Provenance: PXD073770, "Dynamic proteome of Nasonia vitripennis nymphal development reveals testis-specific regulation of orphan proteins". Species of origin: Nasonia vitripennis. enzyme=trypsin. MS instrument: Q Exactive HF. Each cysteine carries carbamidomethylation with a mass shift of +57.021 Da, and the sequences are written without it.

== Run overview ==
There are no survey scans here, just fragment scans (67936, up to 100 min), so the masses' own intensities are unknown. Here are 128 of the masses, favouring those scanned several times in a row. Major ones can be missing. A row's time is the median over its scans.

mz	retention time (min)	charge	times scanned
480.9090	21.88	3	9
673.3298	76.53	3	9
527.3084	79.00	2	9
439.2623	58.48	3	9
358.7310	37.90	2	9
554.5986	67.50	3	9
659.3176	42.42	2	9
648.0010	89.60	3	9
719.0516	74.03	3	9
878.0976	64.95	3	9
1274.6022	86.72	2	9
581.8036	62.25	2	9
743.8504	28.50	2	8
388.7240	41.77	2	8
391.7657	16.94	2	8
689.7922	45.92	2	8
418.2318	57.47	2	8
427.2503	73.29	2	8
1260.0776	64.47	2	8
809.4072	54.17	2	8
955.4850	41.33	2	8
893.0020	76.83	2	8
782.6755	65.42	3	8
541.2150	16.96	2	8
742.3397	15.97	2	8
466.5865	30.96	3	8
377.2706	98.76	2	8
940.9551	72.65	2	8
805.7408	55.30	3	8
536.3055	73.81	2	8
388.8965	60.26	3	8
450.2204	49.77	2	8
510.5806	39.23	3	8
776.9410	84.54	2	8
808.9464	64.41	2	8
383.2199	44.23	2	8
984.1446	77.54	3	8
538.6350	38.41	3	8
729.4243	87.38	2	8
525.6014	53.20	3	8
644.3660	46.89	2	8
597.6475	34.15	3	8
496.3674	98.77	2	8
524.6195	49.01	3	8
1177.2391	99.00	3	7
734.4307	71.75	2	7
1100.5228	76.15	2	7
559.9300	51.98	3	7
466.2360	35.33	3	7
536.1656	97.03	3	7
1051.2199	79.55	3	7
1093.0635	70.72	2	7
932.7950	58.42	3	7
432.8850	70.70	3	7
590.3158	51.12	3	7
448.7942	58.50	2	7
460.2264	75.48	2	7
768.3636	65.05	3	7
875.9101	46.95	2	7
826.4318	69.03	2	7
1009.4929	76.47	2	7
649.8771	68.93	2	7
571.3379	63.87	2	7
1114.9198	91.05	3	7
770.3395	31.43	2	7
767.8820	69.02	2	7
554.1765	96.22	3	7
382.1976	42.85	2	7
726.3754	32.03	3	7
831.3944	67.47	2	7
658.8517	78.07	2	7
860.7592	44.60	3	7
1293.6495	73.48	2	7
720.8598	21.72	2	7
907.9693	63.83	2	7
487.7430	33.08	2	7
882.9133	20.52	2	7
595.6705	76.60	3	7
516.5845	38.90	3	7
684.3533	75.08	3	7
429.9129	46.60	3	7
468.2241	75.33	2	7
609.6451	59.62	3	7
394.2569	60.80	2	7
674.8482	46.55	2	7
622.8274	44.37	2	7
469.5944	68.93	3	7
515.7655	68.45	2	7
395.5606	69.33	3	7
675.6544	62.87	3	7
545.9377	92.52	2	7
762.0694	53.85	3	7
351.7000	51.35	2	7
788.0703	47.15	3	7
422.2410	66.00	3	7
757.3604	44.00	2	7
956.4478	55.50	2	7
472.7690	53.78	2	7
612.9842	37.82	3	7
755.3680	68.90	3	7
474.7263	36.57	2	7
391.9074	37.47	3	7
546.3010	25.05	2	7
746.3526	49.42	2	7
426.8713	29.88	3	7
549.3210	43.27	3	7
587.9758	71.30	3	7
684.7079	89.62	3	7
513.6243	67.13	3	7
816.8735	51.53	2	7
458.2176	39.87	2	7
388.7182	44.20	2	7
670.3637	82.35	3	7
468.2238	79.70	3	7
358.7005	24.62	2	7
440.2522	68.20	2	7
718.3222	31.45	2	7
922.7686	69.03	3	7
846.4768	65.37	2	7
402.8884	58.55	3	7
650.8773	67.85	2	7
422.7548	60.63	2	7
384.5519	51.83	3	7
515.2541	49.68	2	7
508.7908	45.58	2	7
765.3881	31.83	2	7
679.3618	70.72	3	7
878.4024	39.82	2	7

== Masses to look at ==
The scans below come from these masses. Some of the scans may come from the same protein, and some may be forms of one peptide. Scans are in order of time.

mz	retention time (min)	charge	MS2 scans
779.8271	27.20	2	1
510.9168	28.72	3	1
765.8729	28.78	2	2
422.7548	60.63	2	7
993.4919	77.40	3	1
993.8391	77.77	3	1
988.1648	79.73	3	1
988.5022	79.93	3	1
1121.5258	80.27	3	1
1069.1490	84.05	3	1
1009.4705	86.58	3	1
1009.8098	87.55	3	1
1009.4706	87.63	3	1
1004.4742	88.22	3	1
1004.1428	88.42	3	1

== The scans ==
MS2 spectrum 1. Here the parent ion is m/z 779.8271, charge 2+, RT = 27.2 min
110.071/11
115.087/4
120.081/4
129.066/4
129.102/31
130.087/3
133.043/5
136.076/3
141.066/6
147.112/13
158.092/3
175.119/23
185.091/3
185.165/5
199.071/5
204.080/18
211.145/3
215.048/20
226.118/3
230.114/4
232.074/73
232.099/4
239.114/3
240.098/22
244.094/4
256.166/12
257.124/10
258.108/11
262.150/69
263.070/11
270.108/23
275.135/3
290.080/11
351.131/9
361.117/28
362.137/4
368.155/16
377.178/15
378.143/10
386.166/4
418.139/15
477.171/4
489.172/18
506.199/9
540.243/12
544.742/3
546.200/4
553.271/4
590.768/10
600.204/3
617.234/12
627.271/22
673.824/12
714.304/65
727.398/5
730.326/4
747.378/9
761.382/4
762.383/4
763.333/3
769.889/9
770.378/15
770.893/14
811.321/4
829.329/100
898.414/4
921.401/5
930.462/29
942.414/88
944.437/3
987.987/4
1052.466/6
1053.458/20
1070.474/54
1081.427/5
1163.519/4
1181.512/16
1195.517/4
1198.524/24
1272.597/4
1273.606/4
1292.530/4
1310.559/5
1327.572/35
Possible sequences:
1) ACEQQLDSSYDSR (prob. 99%)
Identified fragments: {"175.119": "y1", "262.150": "y2", "377.178": "y3", "540.243": "y4", "627.271": "y5", "714.304": "y6", "829.329": "y7", "942.414": "y8", "1070.474": "y9", "1198.524": "y10", "1327.572": "y11", "232.074": "b2", "361.117": "b3", "489.172": "b4", "617.234": "b5", "158.092": "y1-NH3", "811.321": "y7-H2O", "1052.466": "y9-H2O", "1181.512": "y10-NH3", "590.768": "y10-H2O^2", "600.204": "b5-NH3", "204.080": "a2", "230.114": "int EQ-CO", "240.098": "int EQ-H2O", "257.124": "int QQ", "258.108": "int EQ", "290.080": "int CE", "368.155": "int EQQ-H2O", "386.166": "int EQQ", "418.139": "int CEQ", "546.200": "int CEQQ", "133.043": "imm(C(cam))", "136.076": "imm(Y)"}

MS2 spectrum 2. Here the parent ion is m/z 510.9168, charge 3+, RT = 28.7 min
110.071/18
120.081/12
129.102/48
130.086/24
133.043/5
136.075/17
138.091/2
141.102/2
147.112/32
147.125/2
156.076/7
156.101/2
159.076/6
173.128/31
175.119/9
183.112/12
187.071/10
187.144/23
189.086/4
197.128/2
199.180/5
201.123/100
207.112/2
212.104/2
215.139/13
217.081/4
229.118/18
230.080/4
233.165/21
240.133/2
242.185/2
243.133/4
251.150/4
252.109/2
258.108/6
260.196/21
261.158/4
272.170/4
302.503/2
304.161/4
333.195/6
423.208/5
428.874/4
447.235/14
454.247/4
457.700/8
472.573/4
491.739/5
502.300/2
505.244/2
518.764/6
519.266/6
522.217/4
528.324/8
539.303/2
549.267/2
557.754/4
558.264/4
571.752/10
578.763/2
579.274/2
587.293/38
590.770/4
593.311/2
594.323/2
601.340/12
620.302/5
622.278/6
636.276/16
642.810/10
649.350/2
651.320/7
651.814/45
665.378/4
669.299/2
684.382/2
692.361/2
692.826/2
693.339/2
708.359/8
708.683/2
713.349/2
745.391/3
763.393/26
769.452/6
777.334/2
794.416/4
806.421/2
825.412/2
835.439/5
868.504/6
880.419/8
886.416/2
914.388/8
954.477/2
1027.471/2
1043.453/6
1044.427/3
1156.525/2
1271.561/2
Possible sequences:
1) DLEHRPYACELK (prob. 99%)
Identified fragments: {"147.112": "y1", "260.196": "y2", "549.267": "y4", "620.302": "y5", "880.419": "y7", "518.764": "y8^2", "587.293": "y9^2", "651.814": "y10^2", "708.359": "y11^2", "472.573": "y11^3", "229.118": "b2", "651.320": "b5", "491.739": "b8^2", "571.752": "b9^2", "636.276": "b10^2", "692.826": "b11^2", "129.102": "y1-H2O", "130.086": "y1-NH3", "242.185": "y2-H2O", "642.810": "y10-H2O^2", "201.123": "a2", "505.244": "prec-NH3^3", "215.139": "int LE-CO", "243.133": "int LE", "423.208": "int EHR", "110.071": "imm(H)", "133.043": "imm(C(cam))", "136.075": "imm(Y)", "519.266": "y8^2 iso1"}

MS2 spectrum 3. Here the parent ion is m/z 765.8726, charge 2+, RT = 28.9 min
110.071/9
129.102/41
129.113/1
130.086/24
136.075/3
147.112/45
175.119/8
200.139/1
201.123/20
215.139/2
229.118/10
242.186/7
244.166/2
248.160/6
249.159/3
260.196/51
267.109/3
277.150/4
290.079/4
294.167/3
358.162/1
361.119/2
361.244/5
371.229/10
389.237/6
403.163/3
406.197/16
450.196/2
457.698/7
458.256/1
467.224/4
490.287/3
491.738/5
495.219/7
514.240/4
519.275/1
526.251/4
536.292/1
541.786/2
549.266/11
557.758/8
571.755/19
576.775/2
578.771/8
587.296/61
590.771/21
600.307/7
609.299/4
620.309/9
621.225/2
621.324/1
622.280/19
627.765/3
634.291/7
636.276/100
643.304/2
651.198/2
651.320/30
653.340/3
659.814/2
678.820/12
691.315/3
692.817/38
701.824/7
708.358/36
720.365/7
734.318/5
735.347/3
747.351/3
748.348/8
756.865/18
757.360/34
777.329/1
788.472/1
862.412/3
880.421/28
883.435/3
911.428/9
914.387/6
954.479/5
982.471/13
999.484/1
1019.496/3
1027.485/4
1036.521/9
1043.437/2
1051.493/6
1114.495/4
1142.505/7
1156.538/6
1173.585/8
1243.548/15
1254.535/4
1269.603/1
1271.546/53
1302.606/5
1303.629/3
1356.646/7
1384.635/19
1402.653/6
The same neutral mass as scan 2, in a different charge state and at about the same time. Recurring here: that scan's b11^2, y1, y2, y4, y5, y7, y9^2 and y11^2.
Possible sequences:
1) DLEHRPYACELK (prob. 99%)
Identified fragments: {"147.112": "y1", "260.196": "y2", "389.237": "y3", "549.266": "y4", "620.309": "y5", "880.421": "y7", "1036.521": "y8", "1173.585": "y9", "587.296": "y9^2", "708.358": "y11^2", "229.118": "b2", "358.162": "b3", "495.219": "b4", "651.320": "b5", "911.428": "b7", "982.471": "b8", "491.738": "b8^2", "1142.505": "b9", "571.755": "b9^2", "1271.546": "b10", "636.276": "b10^2", "1384.635": "b11", "692.817": "b11^2", "129.102": "y1-H2O", "130.086": "y1-NH3", "242.186": "y2-H2O", "371.229": "y3-H2O", "862.412": "y7-H2O", "1019.496": "y8-NH3", "643.304": "y10-NH3^2", "634.291": "b5-NH3", "627.765": "b10-NH3^2", "201.123": "a2", "467.224": "a4", "883.435": "a7", "954.479": "a8", "1243.548": "a10", "756.865": "prec-H2O^2", "757.360": "prec-NH3^2", "267.109": "int EH", "290.079": "int CE", "294.167": "int HR", "361.119": "int ACE", "403.163": "int CEL", "536.292": "int LEHR", "734.318": "int PYACEL", "110.071": "imm(H)", "129.113": "imm(R)", "136.075": "imm(Y)"}

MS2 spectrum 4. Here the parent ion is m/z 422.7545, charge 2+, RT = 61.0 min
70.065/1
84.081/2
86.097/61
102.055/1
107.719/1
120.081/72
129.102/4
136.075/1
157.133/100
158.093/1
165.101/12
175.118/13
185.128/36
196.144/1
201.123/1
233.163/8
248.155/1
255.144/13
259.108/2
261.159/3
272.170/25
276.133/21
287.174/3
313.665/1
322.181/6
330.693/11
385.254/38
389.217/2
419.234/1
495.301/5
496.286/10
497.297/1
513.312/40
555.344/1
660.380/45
Possible sequences:
1) ALFQIPR (prob. 99%)
Identified fragments: {"175.118": "y1", "272.170": "y2", "385.254": "y3", "513.312": "y4", "660.380": "y5", "330.693": "y5^2", "185.128": "b2", "158.093": "y1-NH3", "255.144": "y2-NH3", "495.301": "y4-H2O", "496.286": "y4-NH3", "322.181": "y5-NH3^2", "157.133": "a2", "233.163": "int LF-CO", "261.159": "int LF", "276.133": "int FQ", "389.217": "int LFQ", "70.065": "imm(P)", "86.097": "imm(L/I)", "120.081": "imm(F)"}

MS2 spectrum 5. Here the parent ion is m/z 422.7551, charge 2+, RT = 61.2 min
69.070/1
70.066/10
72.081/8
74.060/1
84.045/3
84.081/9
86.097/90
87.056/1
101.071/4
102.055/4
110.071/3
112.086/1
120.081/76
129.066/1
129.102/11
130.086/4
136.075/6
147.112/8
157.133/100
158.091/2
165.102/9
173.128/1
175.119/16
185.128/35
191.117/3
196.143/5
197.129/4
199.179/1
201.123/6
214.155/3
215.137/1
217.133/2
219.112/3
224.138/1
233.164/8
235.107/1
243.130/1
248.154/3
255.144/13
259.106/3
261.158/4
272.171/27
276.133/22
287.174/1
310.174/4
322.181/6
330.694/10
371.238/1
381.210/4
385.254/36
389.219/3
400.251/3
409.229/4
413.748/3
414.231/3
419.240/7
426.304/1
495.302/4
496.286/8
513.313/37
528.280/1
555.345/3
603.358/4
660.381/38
Same precursor as scan 4 and at about the same time. The peaks in common include scan 4's b2, y1, y2, y3, y4, y5 and y5^2.
Possible sequences:
1) ALFQIPR (prob. 99%)
Identified fragments: {"175.119": "y1", "272.171": "y2", "385.254": "y3", "513.313": "y4", "660.381": "y5", "330.694": "y5^2", "185.128": "b2", "158.091": "y1-NH3", "255.144": "y2-NH3", "495.302": "y4-H2O", "496.286": "y4-NH3", "322.181": "y5-NH3^2", "157.133": "a2", "413.748": "prec-H2O^2", "233.164": "int LF-CO", "261.158": "int LF", "276.133": "int FQ", "389.219": "int LFQ", "70.066": "imm(P)", "84.045": "imm(Q-NH3)", "86.097": "imm(L/I)", "101.071": "imm(Q)", "112.086": "imm(R-NH3)", "120.081": "imm(F)"}

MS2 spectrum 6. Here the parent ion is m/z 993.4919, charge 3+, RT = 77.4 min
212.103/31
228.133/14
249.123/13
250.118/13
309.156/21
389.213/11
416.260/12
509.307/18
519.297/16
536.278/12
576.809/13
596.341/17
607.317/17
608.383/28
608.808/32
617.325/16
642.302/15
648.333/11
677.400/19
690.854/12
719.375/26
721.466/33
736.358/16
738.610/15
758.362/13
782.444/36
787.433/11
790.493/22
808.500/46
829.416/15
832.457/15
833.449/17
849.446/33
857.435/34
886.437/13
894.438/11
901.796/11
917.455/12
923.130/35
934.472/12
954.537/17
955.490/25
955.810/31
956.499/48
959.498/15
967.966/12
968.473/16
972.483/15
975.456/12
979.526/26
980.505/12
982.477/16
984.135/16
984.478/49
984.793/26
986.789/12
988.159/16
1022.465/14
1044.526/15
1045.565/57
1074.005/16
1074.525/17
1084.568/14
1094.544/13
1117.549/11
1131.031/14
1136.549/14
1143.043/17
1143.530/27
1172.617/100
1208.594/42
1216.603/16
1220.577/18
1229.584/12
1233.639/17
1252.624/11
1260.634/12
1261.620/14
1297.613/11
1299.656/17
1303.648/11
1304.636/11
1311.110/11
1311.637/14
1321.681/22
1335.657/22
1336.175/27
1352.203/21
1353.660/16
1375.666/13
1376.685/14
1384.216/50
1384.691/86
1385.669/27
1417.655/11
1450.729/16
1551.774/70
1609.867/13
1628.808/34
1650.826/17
Possible sequences:
1) NPPPALKNPDM[+15.9949]HVTELNDFIAECLVK (prob. 99%)
Identified fragments: {"519.297": "y4", "648.333": "y5", "719.375": "y6", "979.526": "y8", "1094.544": "y9", "1208.594": "y10", "1321.681": "y11", "1450.729": "y12", "1551.774": "y13", "1650.826": "y14", "894.438": "y15^2", "967.966": "y16^2", "1131.031": "y19^2", "1335.657": "y23^2", "1384.216": "y24^2", "923.130": "y24^3", "212.103": "b2", "309.156": "b3", "832.457": "b8", "829.416": "b15^2", "1074.005": "b19^2", "1303.648": "y11-H2O", "1304.636": "y11-NH3", "1375.666": "y24-NH3^2", "1311.637": "b12-NH3", "934.472": "b17-NH3^2", "968.473": "y16^2 iso1"}

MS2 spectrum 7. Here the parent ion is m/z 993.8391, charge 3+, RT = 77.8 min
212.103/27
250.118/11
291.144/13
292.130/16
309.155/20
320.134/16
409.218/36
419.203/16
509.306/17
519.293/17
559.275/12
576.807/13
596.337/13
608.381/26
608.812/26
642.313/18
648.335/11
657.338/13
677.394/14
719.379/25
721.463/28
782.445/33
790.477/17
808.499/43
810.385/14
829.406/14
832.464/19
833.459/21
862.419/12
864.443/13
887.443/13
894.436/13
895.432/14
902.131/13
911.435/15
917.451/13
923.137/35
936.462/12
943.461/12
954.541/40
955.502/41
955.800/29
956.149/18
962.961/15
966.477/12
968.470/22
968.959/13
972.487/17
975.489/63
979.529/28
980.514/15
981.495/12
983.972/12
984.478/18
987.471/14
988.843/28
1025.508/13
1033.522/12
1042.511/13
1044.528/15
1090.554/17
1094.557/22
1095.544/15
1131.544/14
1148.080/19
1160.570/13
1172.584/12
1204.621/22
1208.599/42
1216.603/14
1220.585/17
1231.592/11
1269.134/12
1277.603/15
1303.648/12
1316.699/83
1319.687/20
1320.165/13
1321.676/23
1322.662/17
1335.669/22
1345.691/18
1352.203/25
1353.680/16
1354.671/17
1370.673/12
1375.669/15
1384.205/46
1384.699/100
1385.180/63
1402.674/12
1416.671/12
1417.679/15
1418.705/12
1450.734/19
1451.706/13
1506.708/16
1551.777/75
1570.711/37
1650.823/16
Possible sequences:
1) NPPPALKNPDM[+15.9949]HVTELNDFIAECLVK isolated at M+1 (prob. 95%)
Identified fragments: {"519.293": "y4", "648.335": "y5", "719.379": "y6", "979.529": "y8", "1094.557": "y9", "1208.599": "y10", "1321.676": "y11", "1450.734": "y12", "1551.777": "y13", "1650.823": "y14", "894.436": "y15^2", "1335.669": "y23^2", "1384.205": "y24^2", "923.137": "y24^3", "212.103": "b2", "309.155": "b3", "832.464": "b8", "1044.528": "b10", "829.406": "b15^2", "1416.671": "b25^2", "1303.648": "y11-H2O", "1375.669": "y24-NH3^2", "291.144": "b3-H2O", "292.130": "b3-NH3", "1384.699": "y24^2 iso1"}

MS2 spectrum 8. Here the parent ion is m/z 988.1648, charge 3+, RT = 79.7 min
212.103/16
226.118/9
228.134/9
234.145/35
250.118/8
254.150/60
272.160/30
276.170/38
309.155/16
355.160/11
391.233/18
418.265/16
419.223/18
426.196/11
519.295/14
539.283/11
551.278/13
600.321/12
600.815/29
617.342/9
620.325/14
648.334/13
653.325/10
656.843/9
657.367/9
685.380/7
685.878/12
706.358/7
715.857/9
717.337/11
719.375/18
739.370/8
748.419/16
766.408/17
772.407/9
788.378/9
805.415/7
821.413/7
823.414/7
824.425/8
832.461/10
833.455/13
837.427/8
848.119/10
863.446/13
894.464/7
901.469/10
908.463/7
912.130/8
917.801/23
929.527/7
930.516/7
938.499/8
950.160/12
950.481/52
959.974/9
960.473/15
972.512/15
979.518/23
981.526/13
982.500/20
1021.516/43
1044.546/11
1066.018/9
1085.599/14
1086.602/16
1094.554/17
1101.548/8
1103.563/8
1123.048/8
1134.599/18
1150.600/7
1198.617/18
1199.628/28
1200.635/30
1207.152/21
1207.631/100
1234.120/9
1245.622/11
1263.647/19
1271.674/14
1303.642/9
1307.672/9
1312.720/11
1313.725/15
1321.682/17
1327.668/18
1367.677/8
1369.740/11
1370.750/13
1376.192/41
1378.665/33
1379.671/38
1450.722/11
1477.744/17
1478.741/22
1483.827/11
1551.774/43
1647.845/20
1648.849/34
Against scan 6, the neutral mass is about 15.98 Da lighter. Recurring here: that scan's y4, y5, y6, y8, y9, y11, y12 and y13. Shifted by that mass, divided by the ion's charge: that scan's b15^2 to 821.413, b19^2 to 1066.018, y16^2 to 959.974, y23^2 to 1327.668, y24^3 to 917.801.
Possible sequences:
1) NPPPALKNPDMHVTELNDFIAECLVK (prob. 99%)
Identified fragments: {"519.295": "y4", "648.334": "y5", "719.375": "y6", "979.518": "y8", "1094.554": "y9", "1321.682": "y11", "1450.722": "y12", "1551.774": "y13", "959.974": "y16^2", "1327.668": "y23^2", "1376.192": "y24^2", "917.801": "y24^3", "212.103": "b2", "309.155": "b3", "832.461": "b8", "929.527": "b9", "1044.546": "b10", "706.358": "b13^2", "821.413": "b15^2", "1066.018": "b19^2", "1367.677": "y24-NH3^2", "960.473": "y16^2 iso1"}
Another precursor seems to contribute: GTLFKPQEALNIGLVDELASDKSDAISK, charge 3, m/z 987.19; its peaks: y2 234.145, b3 272.160, y4 418.265, y6 620.325, y7 748.419, y8 863.446, y9 950.481, b9 972.512, y10 1021.516, b10 1085.599, y11 1134.599, y12 1263.647, b12 1312.720, b13 1369.740, y13 1378.665, y14 1477.744, y16 1647.845

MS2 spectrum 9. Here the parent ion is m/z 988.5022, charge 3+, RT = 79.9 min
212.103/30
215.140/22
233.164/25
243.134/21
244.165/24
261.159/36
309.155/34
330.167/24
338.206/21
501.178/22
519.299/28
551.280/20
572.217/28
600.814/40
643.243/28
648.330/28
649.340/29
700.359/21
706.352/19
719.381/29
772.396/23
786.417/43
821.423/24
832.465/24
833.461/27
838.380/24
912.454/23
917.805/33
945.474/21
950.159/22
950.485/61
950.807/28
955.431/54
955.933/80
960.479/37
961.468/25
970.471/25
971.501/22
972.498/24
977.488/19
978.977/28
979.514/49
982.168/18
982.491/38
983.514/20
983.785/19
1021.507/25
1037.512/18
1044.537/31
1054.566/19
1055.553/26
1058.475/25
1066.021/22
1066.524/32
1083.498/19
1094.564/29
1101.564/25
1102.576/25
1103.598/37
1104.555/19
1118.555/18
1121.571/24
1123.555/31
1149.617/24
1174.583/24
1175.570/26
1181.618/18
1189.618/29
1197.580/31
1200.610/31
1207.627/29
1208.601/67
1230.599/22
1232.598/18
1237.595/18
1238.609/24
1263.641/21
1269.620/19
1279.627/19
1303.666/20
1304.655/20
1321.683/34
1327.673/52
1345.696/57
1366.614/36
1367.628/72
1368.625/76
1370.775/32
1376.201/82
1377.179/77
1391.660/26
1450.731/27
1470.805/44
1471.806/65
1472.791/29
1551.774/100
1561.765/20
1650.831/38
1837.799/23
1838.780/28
Possible sequences:
1) NPPPALKNPDMHVTELNDFIAECLVK isolated at M+1 (prob. 99%)
Identified fragments: {"519.299": "y4", "648.330": "y5", "719.381": "y6", "979.514": "y8", "1094.564": "y9", "1208.601": "y10", "1321.683": "y11", "1450.731": "y12", "1551.774": "y13", "1650.831": "y14", "1327.673": "y23^2", "1376.201": "y24^2", "917.805": "y24^3", "212.103": "b2", "309.155": "b3", "832.465": "b8", "1044.537": "b10", "1175.570": "b11", "706.352": "b13^2", "1066.021": "b19^2", "1303.666": "y11-H2O", "1304.655": "y11-NH3", "982.168": "prec-H2O^3", "982.491": "prec-NH3^3", "330.167": "int VTE", "1066.524": "b19^2 iso1"}

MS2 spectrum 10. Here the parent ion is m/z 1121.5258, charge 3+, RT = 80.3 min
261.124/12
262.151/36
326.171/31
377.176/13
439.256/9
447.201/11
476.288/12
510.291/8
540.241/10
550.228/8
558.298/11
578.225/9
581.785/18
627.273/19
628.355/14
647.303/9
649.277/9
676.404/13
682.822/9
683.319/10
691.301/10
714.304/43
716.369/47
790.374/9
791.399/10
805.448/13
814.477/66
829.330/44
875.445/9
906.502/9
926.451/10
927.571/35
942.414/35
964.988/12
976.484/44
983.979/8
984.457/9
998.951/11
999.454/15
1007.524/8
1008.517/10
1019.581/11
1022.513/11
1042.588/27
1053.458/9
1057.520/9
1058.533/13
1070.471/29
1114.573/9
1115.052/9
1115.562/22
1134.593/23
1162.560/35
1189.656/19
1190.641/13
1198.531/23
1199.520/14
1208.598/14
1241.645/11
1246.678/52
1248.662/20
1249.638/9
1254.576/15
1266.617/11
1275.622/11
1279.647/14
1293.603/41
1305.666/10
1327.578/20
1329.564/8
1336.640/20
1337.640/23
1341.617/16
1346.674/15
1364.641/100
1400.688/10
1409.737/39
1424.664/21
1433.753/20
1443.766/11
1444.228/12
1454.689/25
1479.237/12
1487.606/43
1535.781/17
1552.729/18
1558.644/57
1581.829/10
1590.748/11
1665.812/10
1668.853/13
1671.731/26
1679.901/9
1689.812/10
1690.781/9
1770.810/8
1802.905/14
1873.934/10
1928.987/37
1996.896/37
Possible sequences:
1) RNTSVGTPYWMAPEVIACEQQLDSSYDSR isolated at M+2 (prob. 99%)
Identified fragments: {"262.151": "y2", "377.176": "y3", "540.241": "y4", "627.273": "y5", "714.304": "y6", "829.330": "y7", "942.414": "y8", "1070.471": "y9", "1198.531": "y10", "1327.578": "y11", "1487.606": "y12", "1558.644": "y13", "1671.731": "y14", "1770.810": "y15", "1996.896": "y17", "998.951": "y17^2", "558.298": "b5", "716.369": "b7", "976.484": "b9", "1162.560": "b10", "581.785": "b10^2", "1293.603": "b11", "647.303": "b11^2", "1364.641": "b12", "682.822": "b12^2", "1590.748": "b14", "1689.812": "b15", "1802.905": "b16", "1873.934": "b17", "1266.617": "b22^2", "1053.458": "y9-NH3", "1336.640": "a12", "261.124": "int PY", "326.171": "int PEV", "439.256": "int PEVI", "447.201": "int PYW", "510.291": "int PEVIA", "649.277": "int PYWMA", "683.319": "b12^2 iso1", "999.454": "y17^2 iso1", "1337.640": "a12 iso1"}

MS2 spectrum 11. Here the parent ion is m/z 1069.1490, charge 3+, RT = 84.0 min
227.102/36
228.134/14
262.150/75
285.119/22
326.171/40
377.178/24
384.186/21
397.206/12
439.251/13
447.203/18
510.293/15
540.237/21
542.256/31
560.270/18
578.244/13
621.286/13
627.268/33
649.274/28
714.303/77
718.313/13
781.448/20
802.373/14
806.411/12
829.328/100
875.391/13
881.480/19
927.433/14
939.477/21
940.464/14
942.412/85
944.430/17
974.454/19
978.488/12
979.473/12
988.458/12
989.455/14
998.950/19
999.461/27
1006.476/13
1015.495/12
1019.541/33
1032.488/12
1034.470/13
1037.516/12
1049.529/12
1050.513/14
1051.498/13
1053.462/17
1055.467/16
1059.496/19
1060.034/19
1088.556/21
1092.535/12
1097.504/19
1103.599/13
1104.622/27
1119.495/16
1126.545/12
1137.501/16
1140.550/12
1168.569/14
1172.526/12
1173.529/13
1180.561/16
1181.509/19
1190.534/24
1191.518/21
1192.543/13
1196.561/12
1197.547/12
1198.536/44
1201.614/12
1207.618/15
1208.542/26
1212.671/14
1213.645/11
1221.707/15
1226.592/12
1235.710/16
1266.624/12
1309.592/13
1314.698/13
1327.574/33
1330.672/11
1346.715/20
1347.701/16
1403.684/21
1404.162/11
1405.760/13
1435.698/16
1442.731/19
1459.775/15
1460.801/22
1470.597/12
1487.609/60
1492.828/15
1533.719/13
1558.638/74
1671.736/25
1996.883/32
Possible sequences:
1) NTSVGTPYWMAPEVIACEQQLDSSYDSR isolated at M+1 (prob. 99%)
Identified fragments: {"262.150": "y2", "377.178": "y3", "540.237": "y4", "627.268": "y5", "714.303": "y6", "829.328": "y7", "942.412": "y8", "1198.536": "y10", "1327.574": "y11", "1487.609": "y12", "1558.638": "y13", "1671.736": "y14", "1996.883": "y17", "998.950": "y17^2", "1034.470": "y18^2", "560.270": "b6", "1006.476": "b9", "1137.501": "b10", "1208.542": "b11", "1533.719": "b14", "1053.462": "y9-NH3", "1181.509": "y10-NH3", "1470.597": "y12-NH3", "285.119": "b3-H2O", "384.186": "b4-H2O", "542.256": "b6-H2O", "802.373": "b8-H2O", "988.458": "b9-H2O", "989.455": "b9-NH3", "1119.495": "b10-H2O", "1190.534": "b11-H2O", "1191.518": "b11-NH3", "227.102": "int PE", "326.171": "int PEV", "397.206": "int APEV", "439.251": "int PEVI", "447.203": "int PYW", "510.293": "int PEVIA", "578.244": "int PYWM"}

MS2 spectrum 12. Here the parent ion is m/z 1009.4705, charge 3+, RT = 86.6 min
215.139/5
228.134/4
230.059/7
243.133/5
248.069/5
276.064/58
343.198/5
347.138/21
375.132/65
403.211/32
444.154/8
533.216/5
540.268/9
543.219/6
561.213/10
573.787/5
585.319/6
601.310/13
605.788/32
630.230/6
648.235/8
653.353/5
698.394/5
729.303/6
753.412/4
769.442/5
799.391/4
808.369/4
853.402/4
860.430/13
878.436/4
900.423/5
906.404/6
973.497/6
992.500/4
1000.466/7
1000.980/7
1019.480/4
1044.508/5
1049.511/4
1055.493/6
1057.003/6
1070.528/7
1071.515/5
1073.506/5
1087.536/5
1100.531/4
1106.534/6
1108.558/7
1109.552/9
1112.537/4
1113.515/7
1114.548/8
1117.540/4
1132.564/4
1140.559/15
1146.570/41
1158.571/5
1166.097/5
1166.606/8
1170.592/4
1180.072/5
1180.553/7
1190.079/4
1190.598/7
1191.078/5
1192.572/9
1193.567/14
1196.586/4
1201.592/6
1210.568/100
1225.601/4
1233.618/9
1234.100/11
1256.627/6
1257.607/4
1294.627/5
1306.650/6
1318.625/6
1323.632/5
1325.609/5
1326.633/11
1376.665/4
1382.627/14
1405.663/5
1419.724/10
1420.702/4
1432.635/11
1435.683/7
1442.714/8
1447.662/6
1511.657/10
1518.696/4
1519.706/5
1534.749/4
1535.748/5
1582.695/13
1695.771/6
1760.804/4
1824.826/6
Possible sequences:
1) CDVWSVGITAIELAEGDPPM[+15.9949]SELHPMR (prob. 99%)
Identified fragments: {"403.211": "y3", "540.268": "y4", "653.353": "y5", "1113.515": "y9", "1210.568": "y10", "605.788": "y10^2", "1325.609": "y11", "1382.627": "y12", "1511.657": "y13", "1582.695": "y14", "1695.771": "y15", "1824.826": "y16", "1055.493": "y19^2", "1140.559": "y21^2", "1190.079": "y22^2", "1233.618": "y23^2", "1326.633": "y24^2", "276.064": "b2", "375.132": "b3", "561.213": "b4", "648.235": "b5", "1049.511": "y9-CH4SO", "1146.570": "y10-CH4SO", "1192.572": "y10-H2O", "573.787": "y10-CH4SO^2", "1318.625": "y12-CH4SO", "1447.662": "y13-CH4SO", "1518.696": "y14-CH4SO", "1108.558": "y21-CH4SO^2", "630.230": "b5-H2O", "729.303": "b6-H2O", "1000.466": "b9-H2O", "248.069": "a2", "347.138": "a3", "533.216": "a4", "215.139": "int IT", "243.133": "int IE", "343.198": "int GITA", "1519.706": "y14-CH4SO iso1"}

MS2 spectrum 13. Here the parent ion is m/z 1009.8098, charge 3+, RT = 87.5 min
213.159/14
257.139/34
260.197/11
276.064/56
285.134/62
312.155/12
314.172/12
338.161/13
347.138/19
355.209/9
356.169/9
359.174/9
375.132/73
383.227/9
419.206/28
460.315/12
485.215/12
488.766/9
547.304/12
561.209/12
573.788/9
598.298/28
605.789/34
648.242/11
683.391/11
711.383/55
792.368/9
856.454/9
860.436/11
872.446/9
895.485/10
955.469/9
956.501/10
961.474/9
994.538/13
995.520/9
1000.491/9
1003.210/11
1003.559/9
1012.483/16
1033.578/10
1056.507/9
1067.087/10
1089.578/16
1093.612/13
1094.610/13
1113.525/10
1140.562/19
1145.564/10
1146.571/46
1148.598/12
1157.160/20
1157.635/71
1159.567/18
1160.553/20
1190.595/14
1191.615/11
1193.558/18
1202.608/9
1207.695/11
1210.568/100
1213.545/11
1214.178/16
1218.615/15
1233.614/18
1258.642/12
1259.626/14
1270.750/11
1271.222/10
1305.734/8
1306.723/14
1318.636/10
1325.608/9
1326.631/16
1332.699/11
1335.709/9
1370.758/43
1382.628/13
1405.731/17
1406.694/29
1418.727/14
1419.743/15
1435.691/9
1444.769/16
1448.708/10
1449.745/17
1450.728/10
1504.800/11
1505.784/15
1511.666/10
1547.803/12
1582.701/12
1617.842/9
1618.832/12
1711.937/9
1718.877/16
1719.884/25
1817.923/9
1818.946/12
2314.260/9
Possible sequences:
1) CDVWSVGITAIELAEGDPPMSELHPM[+15.9949]R isolated at M+1 (prob. 95%)
Identified fragments: {"419.206": "y3", "1113.525": "y9", "1210.568": "y10", "605.789": "y10^2", "1325.608": "y11", "1382.628": "y12", "1511.666": "y13", "1582.701": "y14", "1140.562": "y21^2", "1233.614": "y23^2", "1326.631": "y24^2", "276.064": "b2", "375.132": "b3", "561.209": "b4", "648.242": "b5", "1202.608": "b11", "355.209": "y3-CH4SO", "1146.571": "y10-CH4SO", "1193.558": "y10-NH3", "573.788": "y10-CH4SO^2", "347.138": "a3", "314.172": "int AIE"}

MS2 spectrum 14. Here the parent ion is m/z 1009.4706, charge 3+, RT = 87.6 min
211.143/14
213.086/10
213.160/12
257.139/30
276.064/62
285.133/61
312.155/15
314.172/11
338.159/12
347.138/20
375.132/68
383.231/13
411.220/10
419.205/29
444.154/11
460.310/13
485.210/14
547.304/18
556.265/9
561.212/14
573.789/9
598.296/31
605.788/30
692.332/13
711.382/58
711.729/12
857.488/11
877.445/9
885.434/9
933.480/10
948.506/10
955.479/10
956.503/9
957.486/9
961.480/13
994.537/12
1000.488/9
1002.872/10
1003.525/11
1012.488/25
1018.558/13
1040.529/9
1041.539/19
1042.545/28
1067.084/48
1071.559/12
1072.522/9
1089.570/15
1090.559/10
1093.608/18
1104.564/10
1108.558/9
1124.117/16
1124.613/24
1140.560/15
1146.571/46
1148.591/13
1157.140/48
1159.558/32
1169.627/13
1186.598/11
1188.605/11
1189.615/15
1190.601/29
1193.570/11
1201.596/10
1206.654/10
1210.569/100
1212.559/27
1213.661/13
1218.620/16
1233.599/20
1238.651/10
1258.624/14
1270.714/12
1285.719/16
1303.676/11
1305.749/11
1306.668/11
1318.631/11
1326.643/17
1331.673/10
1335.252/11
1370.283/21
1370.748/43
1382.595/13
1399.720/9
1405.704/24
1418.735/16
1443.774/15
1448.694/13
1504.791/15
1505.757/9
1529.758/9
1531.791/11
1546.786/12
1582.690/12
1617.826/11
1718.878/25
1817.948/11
Same precursor as scan 12. A modification may sit on another residue here, which would move the fragments between the two sites. Shared peaks include scan 12's b3, b4, y10, y10^2, y14, y21^2, y23^2 and y24^2.
Possible sequences:
1) CDVWSVGITAIELAEGDPPMSELHPM[+15.9949]R (prob. 90%)
Identified fragments: {"419.205": "y3", "556.265": "y4", "885.434": "y7", "1210.569": "y10", "605.788": "y10^2", "1382.595": "y12", "1582.690": "y14", "1140.560": "y21^2", "1233.599": "y23^2", "1326.643": "y24^2", "276.064": "b2", "375.132": "b3", "561.212": "b4", "1146.571": "y10-CH4SO", "573.789": "y10-CH4SO^2", "1108.558": "y21-CH4SO^2", "1201.596": "y23-CH4SO^2", "347.138": "a3", "314.172": "int AIE"}

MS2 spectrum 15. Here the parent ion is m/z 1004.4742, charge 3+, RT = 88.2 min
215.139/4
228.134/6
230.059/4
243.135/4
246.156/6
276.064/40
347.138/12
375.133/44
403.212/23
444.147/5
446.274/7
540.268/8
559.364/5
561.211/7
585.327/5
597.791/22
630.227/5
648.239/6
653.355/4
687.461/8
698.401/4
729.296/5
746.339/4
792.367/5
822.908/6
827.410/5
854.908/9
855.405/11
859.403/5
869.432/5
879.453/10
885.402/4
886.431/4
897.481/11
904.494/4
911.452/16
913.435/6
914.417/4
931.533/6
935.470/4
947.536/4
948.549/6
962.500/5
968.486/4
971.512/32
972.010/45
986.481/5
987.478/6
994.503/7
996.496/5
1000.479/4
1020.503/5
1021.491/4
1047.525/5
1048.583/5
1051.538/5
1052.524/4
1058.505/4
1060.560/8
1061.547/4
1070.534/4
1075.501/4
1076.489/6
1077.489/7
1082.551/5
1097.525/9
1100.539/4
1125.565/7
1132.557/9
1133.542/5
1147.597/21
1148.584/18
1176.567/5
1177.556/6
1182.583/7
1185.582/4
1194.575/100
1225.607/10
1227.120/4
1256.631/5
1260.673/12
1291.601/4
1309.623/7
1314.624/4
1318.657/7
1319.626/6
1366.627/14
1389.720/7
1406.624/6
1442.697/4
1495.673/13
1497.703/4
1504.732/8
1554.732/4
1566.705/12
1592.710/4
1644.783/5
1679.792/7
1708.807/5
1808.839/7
Possible sequences:
1) CDVWSVGITAIELAEGDPPMSELHPMR isolated at M+1 (prob. 99%)
Identified fragments: {"403.212": "y3", "540.268": "y4", "653.355": "y5", "869.432": "y7", "1000.479": "y8", "1097.525": "y9", "1194.575": "y10", "597.791": "y10^2", "1366.627": "y12", "1495.673": "y13", "1566.705": "y14", "1679.792": "y15", "1808.839": "y16", "1132.557": "y21^2", "1225.607": "y23^2", "1318.657": "y24^2", "276.064": "b2", "375.133": "b3", "561.211": "b4", "648.239": "b5", "1644.783": "b15", "1176.567": "y10-H2O", "1177.556": "y10-NH3", "1291.601": "y11-H2O", "630.227": "b5-H2O", "729.296": "b6-H2O", "347.138": "a3", "215.139": "int IT", "243.135": "int IE"}

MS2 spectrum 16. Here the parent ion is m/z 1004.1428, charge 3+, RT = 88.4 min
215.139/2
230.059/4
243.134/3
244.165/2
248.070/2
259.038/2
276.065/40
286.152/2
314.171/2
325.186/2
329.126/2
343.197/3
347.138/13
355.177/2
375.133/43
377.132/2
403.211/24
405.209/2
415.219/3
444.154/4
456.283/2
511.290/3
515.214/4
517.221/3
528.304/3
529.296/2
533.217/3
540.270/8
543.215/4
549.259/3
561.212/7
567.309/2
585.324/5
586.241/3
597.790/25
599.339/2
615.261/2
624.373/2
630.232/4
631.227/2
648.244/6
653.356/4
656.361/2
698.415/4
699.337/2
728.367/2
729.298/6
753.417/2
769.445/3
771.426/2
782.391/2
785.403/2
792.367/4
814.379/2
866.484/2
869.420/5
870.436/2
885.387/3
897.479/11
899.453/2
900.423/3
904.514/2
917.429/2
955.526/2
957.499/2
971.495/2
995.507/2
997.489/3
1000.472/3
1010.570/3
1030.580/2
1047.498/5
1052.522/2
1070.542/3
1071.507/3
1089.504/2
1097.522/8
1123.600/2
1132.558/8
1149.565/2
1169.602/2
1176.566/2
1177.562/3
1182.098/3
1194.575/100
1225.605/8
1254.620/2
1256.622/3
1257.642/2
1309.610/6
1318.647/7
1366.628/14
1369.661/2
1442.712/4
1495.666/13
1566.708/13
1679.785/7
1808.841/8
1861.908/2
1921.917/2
Relative to scan 12, the neutral mass is about 15.98 Da lighter. Shared peaks include scan 12's b2, b3, b4, b5, y3, y4 and y5. Moved by the same mass, divided by the ion's charge: that scan's y9 to 1097.522, y10 to 1194.575, y10^2 to 597.790, y11 to 1309.610, y12 to 1366.628.
Possible sequences:
1) CDVWSVGITAIELAEGDPPMSELHPMR (prob. 99%)
Identified fragments: {"403.211": "y3", "540.270": "y4", "653.356": "y5", "782.391": "y6", "869.420": "y7", "1000.472": "y8", "1097.522": "y9", "549.259": "y9^2", "1194.575": "y10", "597.790": "y10^2", "1309.610": "y11", "1366.628": "y12", "1495.666": "y13", "1566.708": "y14", "1679.785": "y15", "1808.841": "y16", "1921.917": "y17", "1047.498": "y19^2", "1132.558": "y21^2", "1182.098": "y22^2", "1225.605": "y23^2", "1318.647": "y24^2", "276.065": "b2", "375.133": "b3", "561.212": "b4", "648.244": "b5", "917.429": "b8", "1089.504": "b10", "1176.566": "y10-H2O", "1177.562": "y10-NH3", "630.232": "b5-H2O", "729.298": "b6-H2O", "248.070": "a2", "347.138": "a3", "533.217": "a4", "215.139": "int IT", "243.134": "int IE", "286.152": "int VW", "314.171": "int AIE", "343.197": "int GITA", "415.219": "int TAIE"}

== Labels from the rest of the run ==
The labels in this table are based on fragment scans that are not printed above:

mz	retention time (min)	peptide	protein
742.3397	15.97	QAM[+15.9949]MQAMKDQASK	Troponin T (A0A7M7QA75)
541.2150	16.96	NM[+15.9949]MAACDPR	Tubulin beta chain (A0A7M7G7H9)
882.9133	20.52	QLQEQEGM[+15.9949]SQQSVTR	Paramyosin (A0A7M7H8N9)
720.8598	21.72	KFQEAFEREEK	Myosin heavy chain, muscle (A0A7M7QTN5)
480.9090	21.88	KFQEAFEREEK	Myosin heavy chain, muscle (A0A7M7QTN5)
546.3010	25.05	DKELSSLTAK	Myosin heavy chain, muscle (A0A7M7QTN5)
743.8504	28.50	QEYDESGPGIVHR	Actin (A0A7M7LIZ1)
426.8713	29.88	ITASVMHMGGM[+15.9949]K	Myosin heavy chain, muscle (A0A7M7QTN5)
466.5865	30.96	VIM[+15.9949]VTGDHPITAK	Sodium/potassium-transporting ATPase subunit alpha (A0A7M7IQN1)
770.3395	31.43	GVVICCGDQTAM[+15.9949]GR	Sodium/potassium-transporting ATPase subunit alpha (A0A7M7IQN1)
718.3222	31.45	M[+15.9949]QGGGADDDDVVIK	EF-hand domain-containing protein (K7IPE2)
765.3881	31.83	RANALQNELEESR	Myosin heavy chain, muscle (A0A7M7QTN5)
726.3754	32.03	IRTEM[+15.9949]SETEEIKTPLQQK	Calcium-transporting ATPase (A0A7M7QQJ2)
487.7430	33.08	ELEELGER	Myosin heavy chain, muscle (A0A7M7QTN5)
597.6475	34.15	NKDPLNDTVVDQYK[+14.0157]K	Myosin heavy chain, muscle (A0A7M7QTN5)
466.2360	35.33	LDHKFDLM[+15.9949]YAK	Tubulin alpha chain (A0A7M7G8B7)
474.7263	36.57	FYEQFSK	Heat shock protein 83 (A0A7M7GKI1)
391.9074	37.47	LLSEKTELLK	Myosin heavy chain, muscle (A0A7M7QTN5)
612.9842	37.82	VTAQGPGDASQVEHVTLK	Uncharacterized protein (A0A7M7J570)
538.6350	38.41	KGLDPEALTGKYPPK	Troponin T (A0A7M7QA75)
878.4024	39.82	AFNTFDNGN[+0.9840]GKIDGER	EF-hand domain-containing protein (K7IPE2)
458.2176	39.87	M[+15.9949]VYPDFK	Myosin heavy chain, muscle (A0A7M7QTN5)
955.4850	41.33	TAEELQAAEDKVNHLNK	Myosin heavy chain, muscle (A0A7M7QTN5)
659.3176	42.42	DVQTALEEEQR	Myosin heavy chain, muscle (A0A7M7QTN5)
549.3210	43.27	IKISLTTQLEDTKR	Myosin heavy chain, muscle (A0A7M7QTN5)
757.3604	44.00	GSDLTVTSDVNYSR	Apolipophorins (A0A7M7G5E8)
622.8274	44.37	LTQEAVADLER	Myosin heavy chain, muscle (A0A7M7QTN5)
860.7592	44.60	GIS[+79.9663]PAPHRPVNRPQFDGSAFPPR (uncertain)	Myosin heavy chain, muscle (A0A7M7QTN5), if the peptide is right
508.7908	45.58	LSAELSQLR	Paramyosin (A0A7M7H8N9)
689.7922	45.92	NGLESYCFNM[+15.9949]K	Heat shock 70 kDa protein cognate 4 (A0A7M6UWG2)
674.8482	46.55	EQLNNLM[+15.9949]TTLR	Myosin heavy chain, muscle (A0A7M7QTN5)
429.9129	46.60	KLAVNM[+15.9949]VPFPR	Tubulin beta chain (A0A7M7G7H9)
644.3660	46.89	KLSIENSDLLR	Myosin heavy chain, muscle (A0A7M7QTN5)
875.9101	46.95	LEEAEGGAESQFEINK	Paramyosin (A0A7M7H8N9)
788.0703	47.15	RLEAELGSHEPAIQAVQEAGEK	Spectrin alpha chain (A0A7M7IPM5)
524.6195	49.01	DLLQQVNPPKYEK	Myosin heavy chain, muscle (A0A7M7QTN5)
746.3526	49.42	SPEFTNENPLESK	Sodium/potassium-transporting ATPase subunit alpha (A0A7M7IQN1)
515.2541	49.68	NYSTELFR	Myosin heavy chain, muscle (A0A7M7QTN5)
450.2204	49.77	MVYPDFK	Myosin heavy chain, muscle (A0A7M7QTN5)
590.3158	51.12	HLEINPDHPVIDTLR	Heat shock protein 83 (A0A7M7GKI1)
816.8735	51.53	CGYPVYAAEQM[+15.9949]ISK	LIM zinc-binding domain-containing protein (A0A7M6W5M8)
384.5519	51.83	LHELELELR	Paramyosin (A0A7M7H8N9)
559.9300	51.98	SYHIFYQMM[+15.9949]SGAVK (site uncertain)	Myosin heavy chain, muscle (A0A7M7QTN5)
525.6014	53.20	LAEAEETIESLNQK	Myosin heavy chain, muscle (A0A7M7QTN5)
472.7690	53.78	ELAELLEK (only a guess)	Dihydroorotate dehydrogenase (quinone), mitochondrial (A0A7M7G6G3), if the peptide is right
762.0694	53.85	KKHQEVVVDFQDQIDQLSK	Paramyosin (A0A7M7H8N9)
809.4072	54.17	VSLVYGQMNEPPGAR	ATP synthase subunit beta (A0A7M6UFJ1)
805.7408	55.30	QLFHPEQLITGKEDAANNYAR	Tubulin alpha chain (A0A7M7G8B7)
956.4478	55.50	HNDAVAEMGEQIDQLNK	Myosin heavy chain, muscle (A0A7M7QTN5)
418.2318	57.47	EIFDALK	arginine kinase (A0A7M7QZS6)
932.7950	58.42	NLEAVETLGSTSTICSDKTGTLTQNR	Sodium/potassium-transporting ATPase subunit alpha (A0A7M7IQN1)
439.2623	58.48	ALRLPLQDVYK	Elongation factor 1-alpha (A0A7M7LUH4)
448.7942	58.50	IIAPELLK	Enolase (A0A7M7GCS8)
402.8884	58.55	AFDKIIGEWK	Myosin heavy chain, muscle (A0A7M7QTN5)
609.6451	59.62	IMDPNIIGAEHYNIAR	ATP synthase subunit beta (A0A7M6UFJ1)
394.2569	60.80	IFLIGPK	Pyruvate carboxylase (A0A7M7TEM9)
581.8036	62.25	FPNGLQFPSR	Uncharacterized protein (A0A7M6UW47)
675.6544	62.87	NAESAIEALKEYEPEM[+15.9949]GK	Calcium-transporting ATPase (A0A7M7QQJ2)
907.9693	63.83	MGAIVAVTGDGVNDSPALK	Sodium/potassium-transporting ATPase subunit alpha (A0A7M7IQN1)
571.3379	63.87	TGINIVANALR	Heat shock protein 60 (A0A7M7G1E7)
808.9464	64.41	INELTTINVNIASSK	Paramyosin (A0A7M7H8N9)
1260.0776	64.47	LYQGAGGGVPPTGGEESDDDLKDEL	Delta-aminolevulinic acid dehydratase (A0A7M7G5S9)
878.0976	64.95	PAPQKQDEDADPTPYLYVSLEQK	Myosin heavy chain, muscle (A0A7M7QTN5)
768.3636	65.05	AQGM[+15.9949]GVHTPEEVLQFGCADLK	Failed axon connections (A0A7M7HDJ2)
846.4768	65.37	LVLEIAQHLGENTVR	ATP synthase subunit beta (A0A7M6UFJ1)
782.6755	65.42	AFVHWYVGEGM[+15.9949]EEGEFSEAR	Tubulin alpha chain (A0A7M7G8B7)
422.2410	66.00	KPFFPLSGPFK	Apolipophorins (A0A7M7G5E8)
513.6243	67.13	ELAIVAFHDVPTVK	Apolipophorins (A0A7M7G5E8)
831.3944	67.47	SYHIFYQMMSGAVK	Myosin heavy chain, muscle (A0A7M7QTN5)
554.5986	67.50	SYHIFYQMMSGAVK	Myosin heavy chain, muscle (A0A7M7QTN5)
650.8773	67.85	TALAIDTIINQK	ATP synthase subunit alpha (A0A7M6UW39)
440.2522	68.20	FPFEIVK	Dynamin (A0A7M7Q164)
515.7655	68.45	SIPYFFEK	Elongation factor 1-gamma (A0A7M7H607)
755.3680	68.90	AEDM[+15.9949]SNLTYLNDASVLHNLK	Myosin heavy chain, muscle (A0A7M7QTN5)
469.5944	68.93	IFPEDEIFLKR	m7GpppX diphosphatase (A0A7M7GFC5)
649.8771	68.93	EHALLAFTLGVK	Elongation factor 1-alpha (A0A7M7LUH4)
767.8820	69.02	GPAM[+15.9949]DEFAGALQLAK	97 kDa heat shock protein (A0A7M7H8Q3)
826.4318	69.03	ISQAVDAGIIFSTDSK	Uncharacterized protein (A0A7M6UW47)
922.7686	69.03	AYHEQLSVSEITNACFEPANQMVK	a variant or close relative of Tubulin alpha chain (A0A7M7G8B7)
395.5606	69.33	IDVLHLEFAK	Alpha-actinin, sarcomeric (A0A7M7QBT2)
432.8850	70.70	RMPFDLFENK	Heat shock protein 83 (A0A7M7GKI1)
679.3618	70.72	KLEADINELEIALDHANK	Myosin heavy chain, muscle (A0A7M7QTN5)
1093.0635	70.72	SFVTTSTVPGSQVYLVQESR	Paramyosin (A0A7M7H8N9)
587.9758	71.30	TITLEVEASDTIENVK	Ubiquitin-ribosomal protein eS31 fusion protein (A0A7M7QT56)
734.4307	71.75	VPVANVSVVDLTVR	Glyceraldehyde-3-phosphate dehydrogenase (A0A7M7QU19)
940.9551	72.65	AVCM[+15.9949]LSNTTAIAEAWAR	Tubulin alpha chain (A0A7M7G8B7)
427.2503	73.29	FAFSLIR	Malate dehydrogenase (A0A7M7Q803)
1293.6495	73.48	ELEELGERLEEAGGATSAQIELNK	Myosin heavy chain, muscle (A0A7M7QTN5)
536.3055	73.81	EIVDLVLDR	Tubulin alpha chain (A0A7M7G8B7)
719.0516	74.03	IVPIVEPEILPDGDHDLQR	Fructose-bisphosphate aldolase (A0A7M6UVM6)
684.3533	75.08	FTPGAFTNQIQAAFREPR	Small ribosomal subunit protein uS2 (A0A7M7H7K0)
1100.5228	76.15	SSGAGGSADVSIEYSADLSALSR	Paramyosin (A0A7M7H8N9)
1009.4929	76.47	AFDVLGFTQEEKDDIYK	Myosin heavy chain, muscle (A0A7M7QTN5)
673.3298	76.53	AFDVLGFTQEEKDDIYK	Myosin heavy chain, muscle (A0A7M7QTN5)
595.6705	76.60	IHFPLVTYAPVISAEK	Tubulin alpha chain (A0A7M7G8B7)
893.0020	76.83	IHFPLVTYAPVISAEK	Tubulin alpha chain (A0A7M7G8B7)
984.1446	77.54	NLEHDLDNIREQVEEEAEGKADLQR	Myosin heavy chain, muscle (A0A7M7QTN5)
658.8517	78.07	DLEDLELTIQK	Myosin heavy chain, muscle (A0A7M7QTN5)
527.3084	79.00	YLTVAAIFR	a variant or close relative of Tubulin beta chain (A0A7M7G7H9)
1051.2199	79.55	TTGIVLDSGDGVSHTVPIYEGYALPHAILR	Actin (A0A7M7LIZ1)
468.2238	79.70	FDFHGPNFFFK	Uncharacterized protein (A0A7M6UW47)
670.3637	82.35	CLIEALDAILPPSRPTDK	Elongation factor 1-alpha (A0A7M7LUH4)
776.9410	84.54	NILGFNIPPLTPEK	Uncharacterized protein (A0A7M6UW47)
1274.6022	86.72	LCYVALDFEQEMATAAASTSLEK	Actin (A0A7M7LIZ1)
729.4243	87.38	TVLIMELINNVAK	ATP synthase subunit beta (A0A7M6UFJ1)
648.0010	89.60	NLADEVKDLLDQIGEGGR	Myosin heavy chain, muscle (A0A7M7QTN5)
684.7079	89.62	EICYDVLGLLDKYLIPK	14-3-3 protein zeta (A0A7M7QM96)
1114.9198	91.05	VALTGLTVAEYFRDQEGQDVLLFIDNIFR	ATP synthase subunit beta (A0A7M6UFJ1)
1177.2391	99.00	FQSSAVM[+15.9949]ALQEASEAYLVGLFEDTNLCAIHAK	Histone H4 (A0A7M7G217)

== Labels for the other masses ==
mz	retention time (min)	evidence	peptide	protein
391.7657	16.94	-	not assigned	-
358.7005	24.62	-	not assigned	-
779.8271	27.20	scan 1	ACEQQLDSSYDSR	non-specific serine/threonine protein kinase (A0A7M7QMB5)
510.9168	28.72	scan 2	DLEHRPYACELK	non-specific serine/threonine protein kinase (A0A7M7QMB5)
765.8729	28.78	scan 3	DLEHRPYACELK	non-specific serine/threonine protein kinase (A0A7M7QMB5)
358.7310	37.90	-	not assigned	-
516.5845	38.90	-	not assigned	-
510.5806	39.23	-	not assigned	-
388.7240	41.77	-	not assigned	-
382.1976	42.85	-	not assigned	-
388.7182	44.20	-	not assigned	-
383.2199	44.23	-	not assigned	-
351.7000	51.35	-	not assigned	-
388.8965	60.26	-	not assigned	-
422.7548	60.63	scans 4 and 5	ALFQIPR	non-specific serine/threonine protein kinase (A0A7M7QMB5)
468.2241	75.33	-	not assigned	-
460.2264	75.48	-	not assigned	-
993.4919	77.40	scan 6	NPPPALKNPDM[+15.9949]HVTELNDFIAECLVK	non-specific serine/threonine protein kinase (A0A7M7QMB5)
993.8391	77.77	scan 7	NPPPALKNPDM[+15.9949]HVTELNDFIAECLVK isolated at M+1	non-specific serine/threonine protein kinase (A0A7M7QMB5)
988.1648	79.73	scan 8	NPPPALKNPDMHVTELNDFIAECLVK	non-specific serine/threonine protein kinase (A0A7M7QMB5)
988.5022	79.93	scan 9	NPPPALKNPDMHVTELNDFIAECLVK isolated at M+1	non-specific serine/threonine protein kinase (A0A7M7QMB5)
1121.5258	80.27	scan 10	RNTSVGTPYWMAPEVIACEQQLDSSYDSR isolated at M+2	non-specific serine/threonine protein kinase (A0A7M7QMB5)
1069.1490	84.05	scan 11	NTSVGTPYWMAPEVIACEQQLDSSYDSR isolated at M+1	non-specific serine/threonine protein kinase (A0A7M7QMB5)
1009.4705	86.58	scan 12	CDVWSVGITAIELAEGDPPM[+15.9949]SELHPMR	non-specific serine/threonine protein kinase (A0A7M7QMB5)
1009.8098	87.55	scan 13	CDVWSVGITAIELAEGDPPMSELHPM[+15.9949]R isolated at M+1	non-specific serine/threonine protein kinase (A0A7M7QMB5)
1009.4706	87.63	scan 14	CDVWSVGITAIELAEGDPPMSELHPM[+15.9949]R	non-specific serine/threonine protein kinase (A0A7M7QMB5)
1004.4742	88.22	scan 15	CDVWSVGITAIELAEGDPPMSELHPMR isolated at M+1	non-specific serine/threonine protein kinase (A0A7M7QMB5)
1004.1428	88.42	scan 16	CDVWSVGITAIELAEGDPPMSELHPMR	non-specific serine/threonine protein kinase (A0A7M7QMB5)
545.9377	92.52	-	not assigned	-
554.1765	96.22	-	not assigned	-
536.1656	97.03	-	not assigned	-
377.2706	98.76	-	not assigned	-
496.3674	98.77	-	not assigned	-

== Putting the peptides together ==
- Scans 1, 2, 3, 4, 5, 6, 7, 8, 9, 10, 11, 12, 13, 14, 15 and 16: 7 peptides of non-specific serine/threonine protein kinase (A0A7M7QMB5). These scans cover residues 205-305 of its 1431 residues.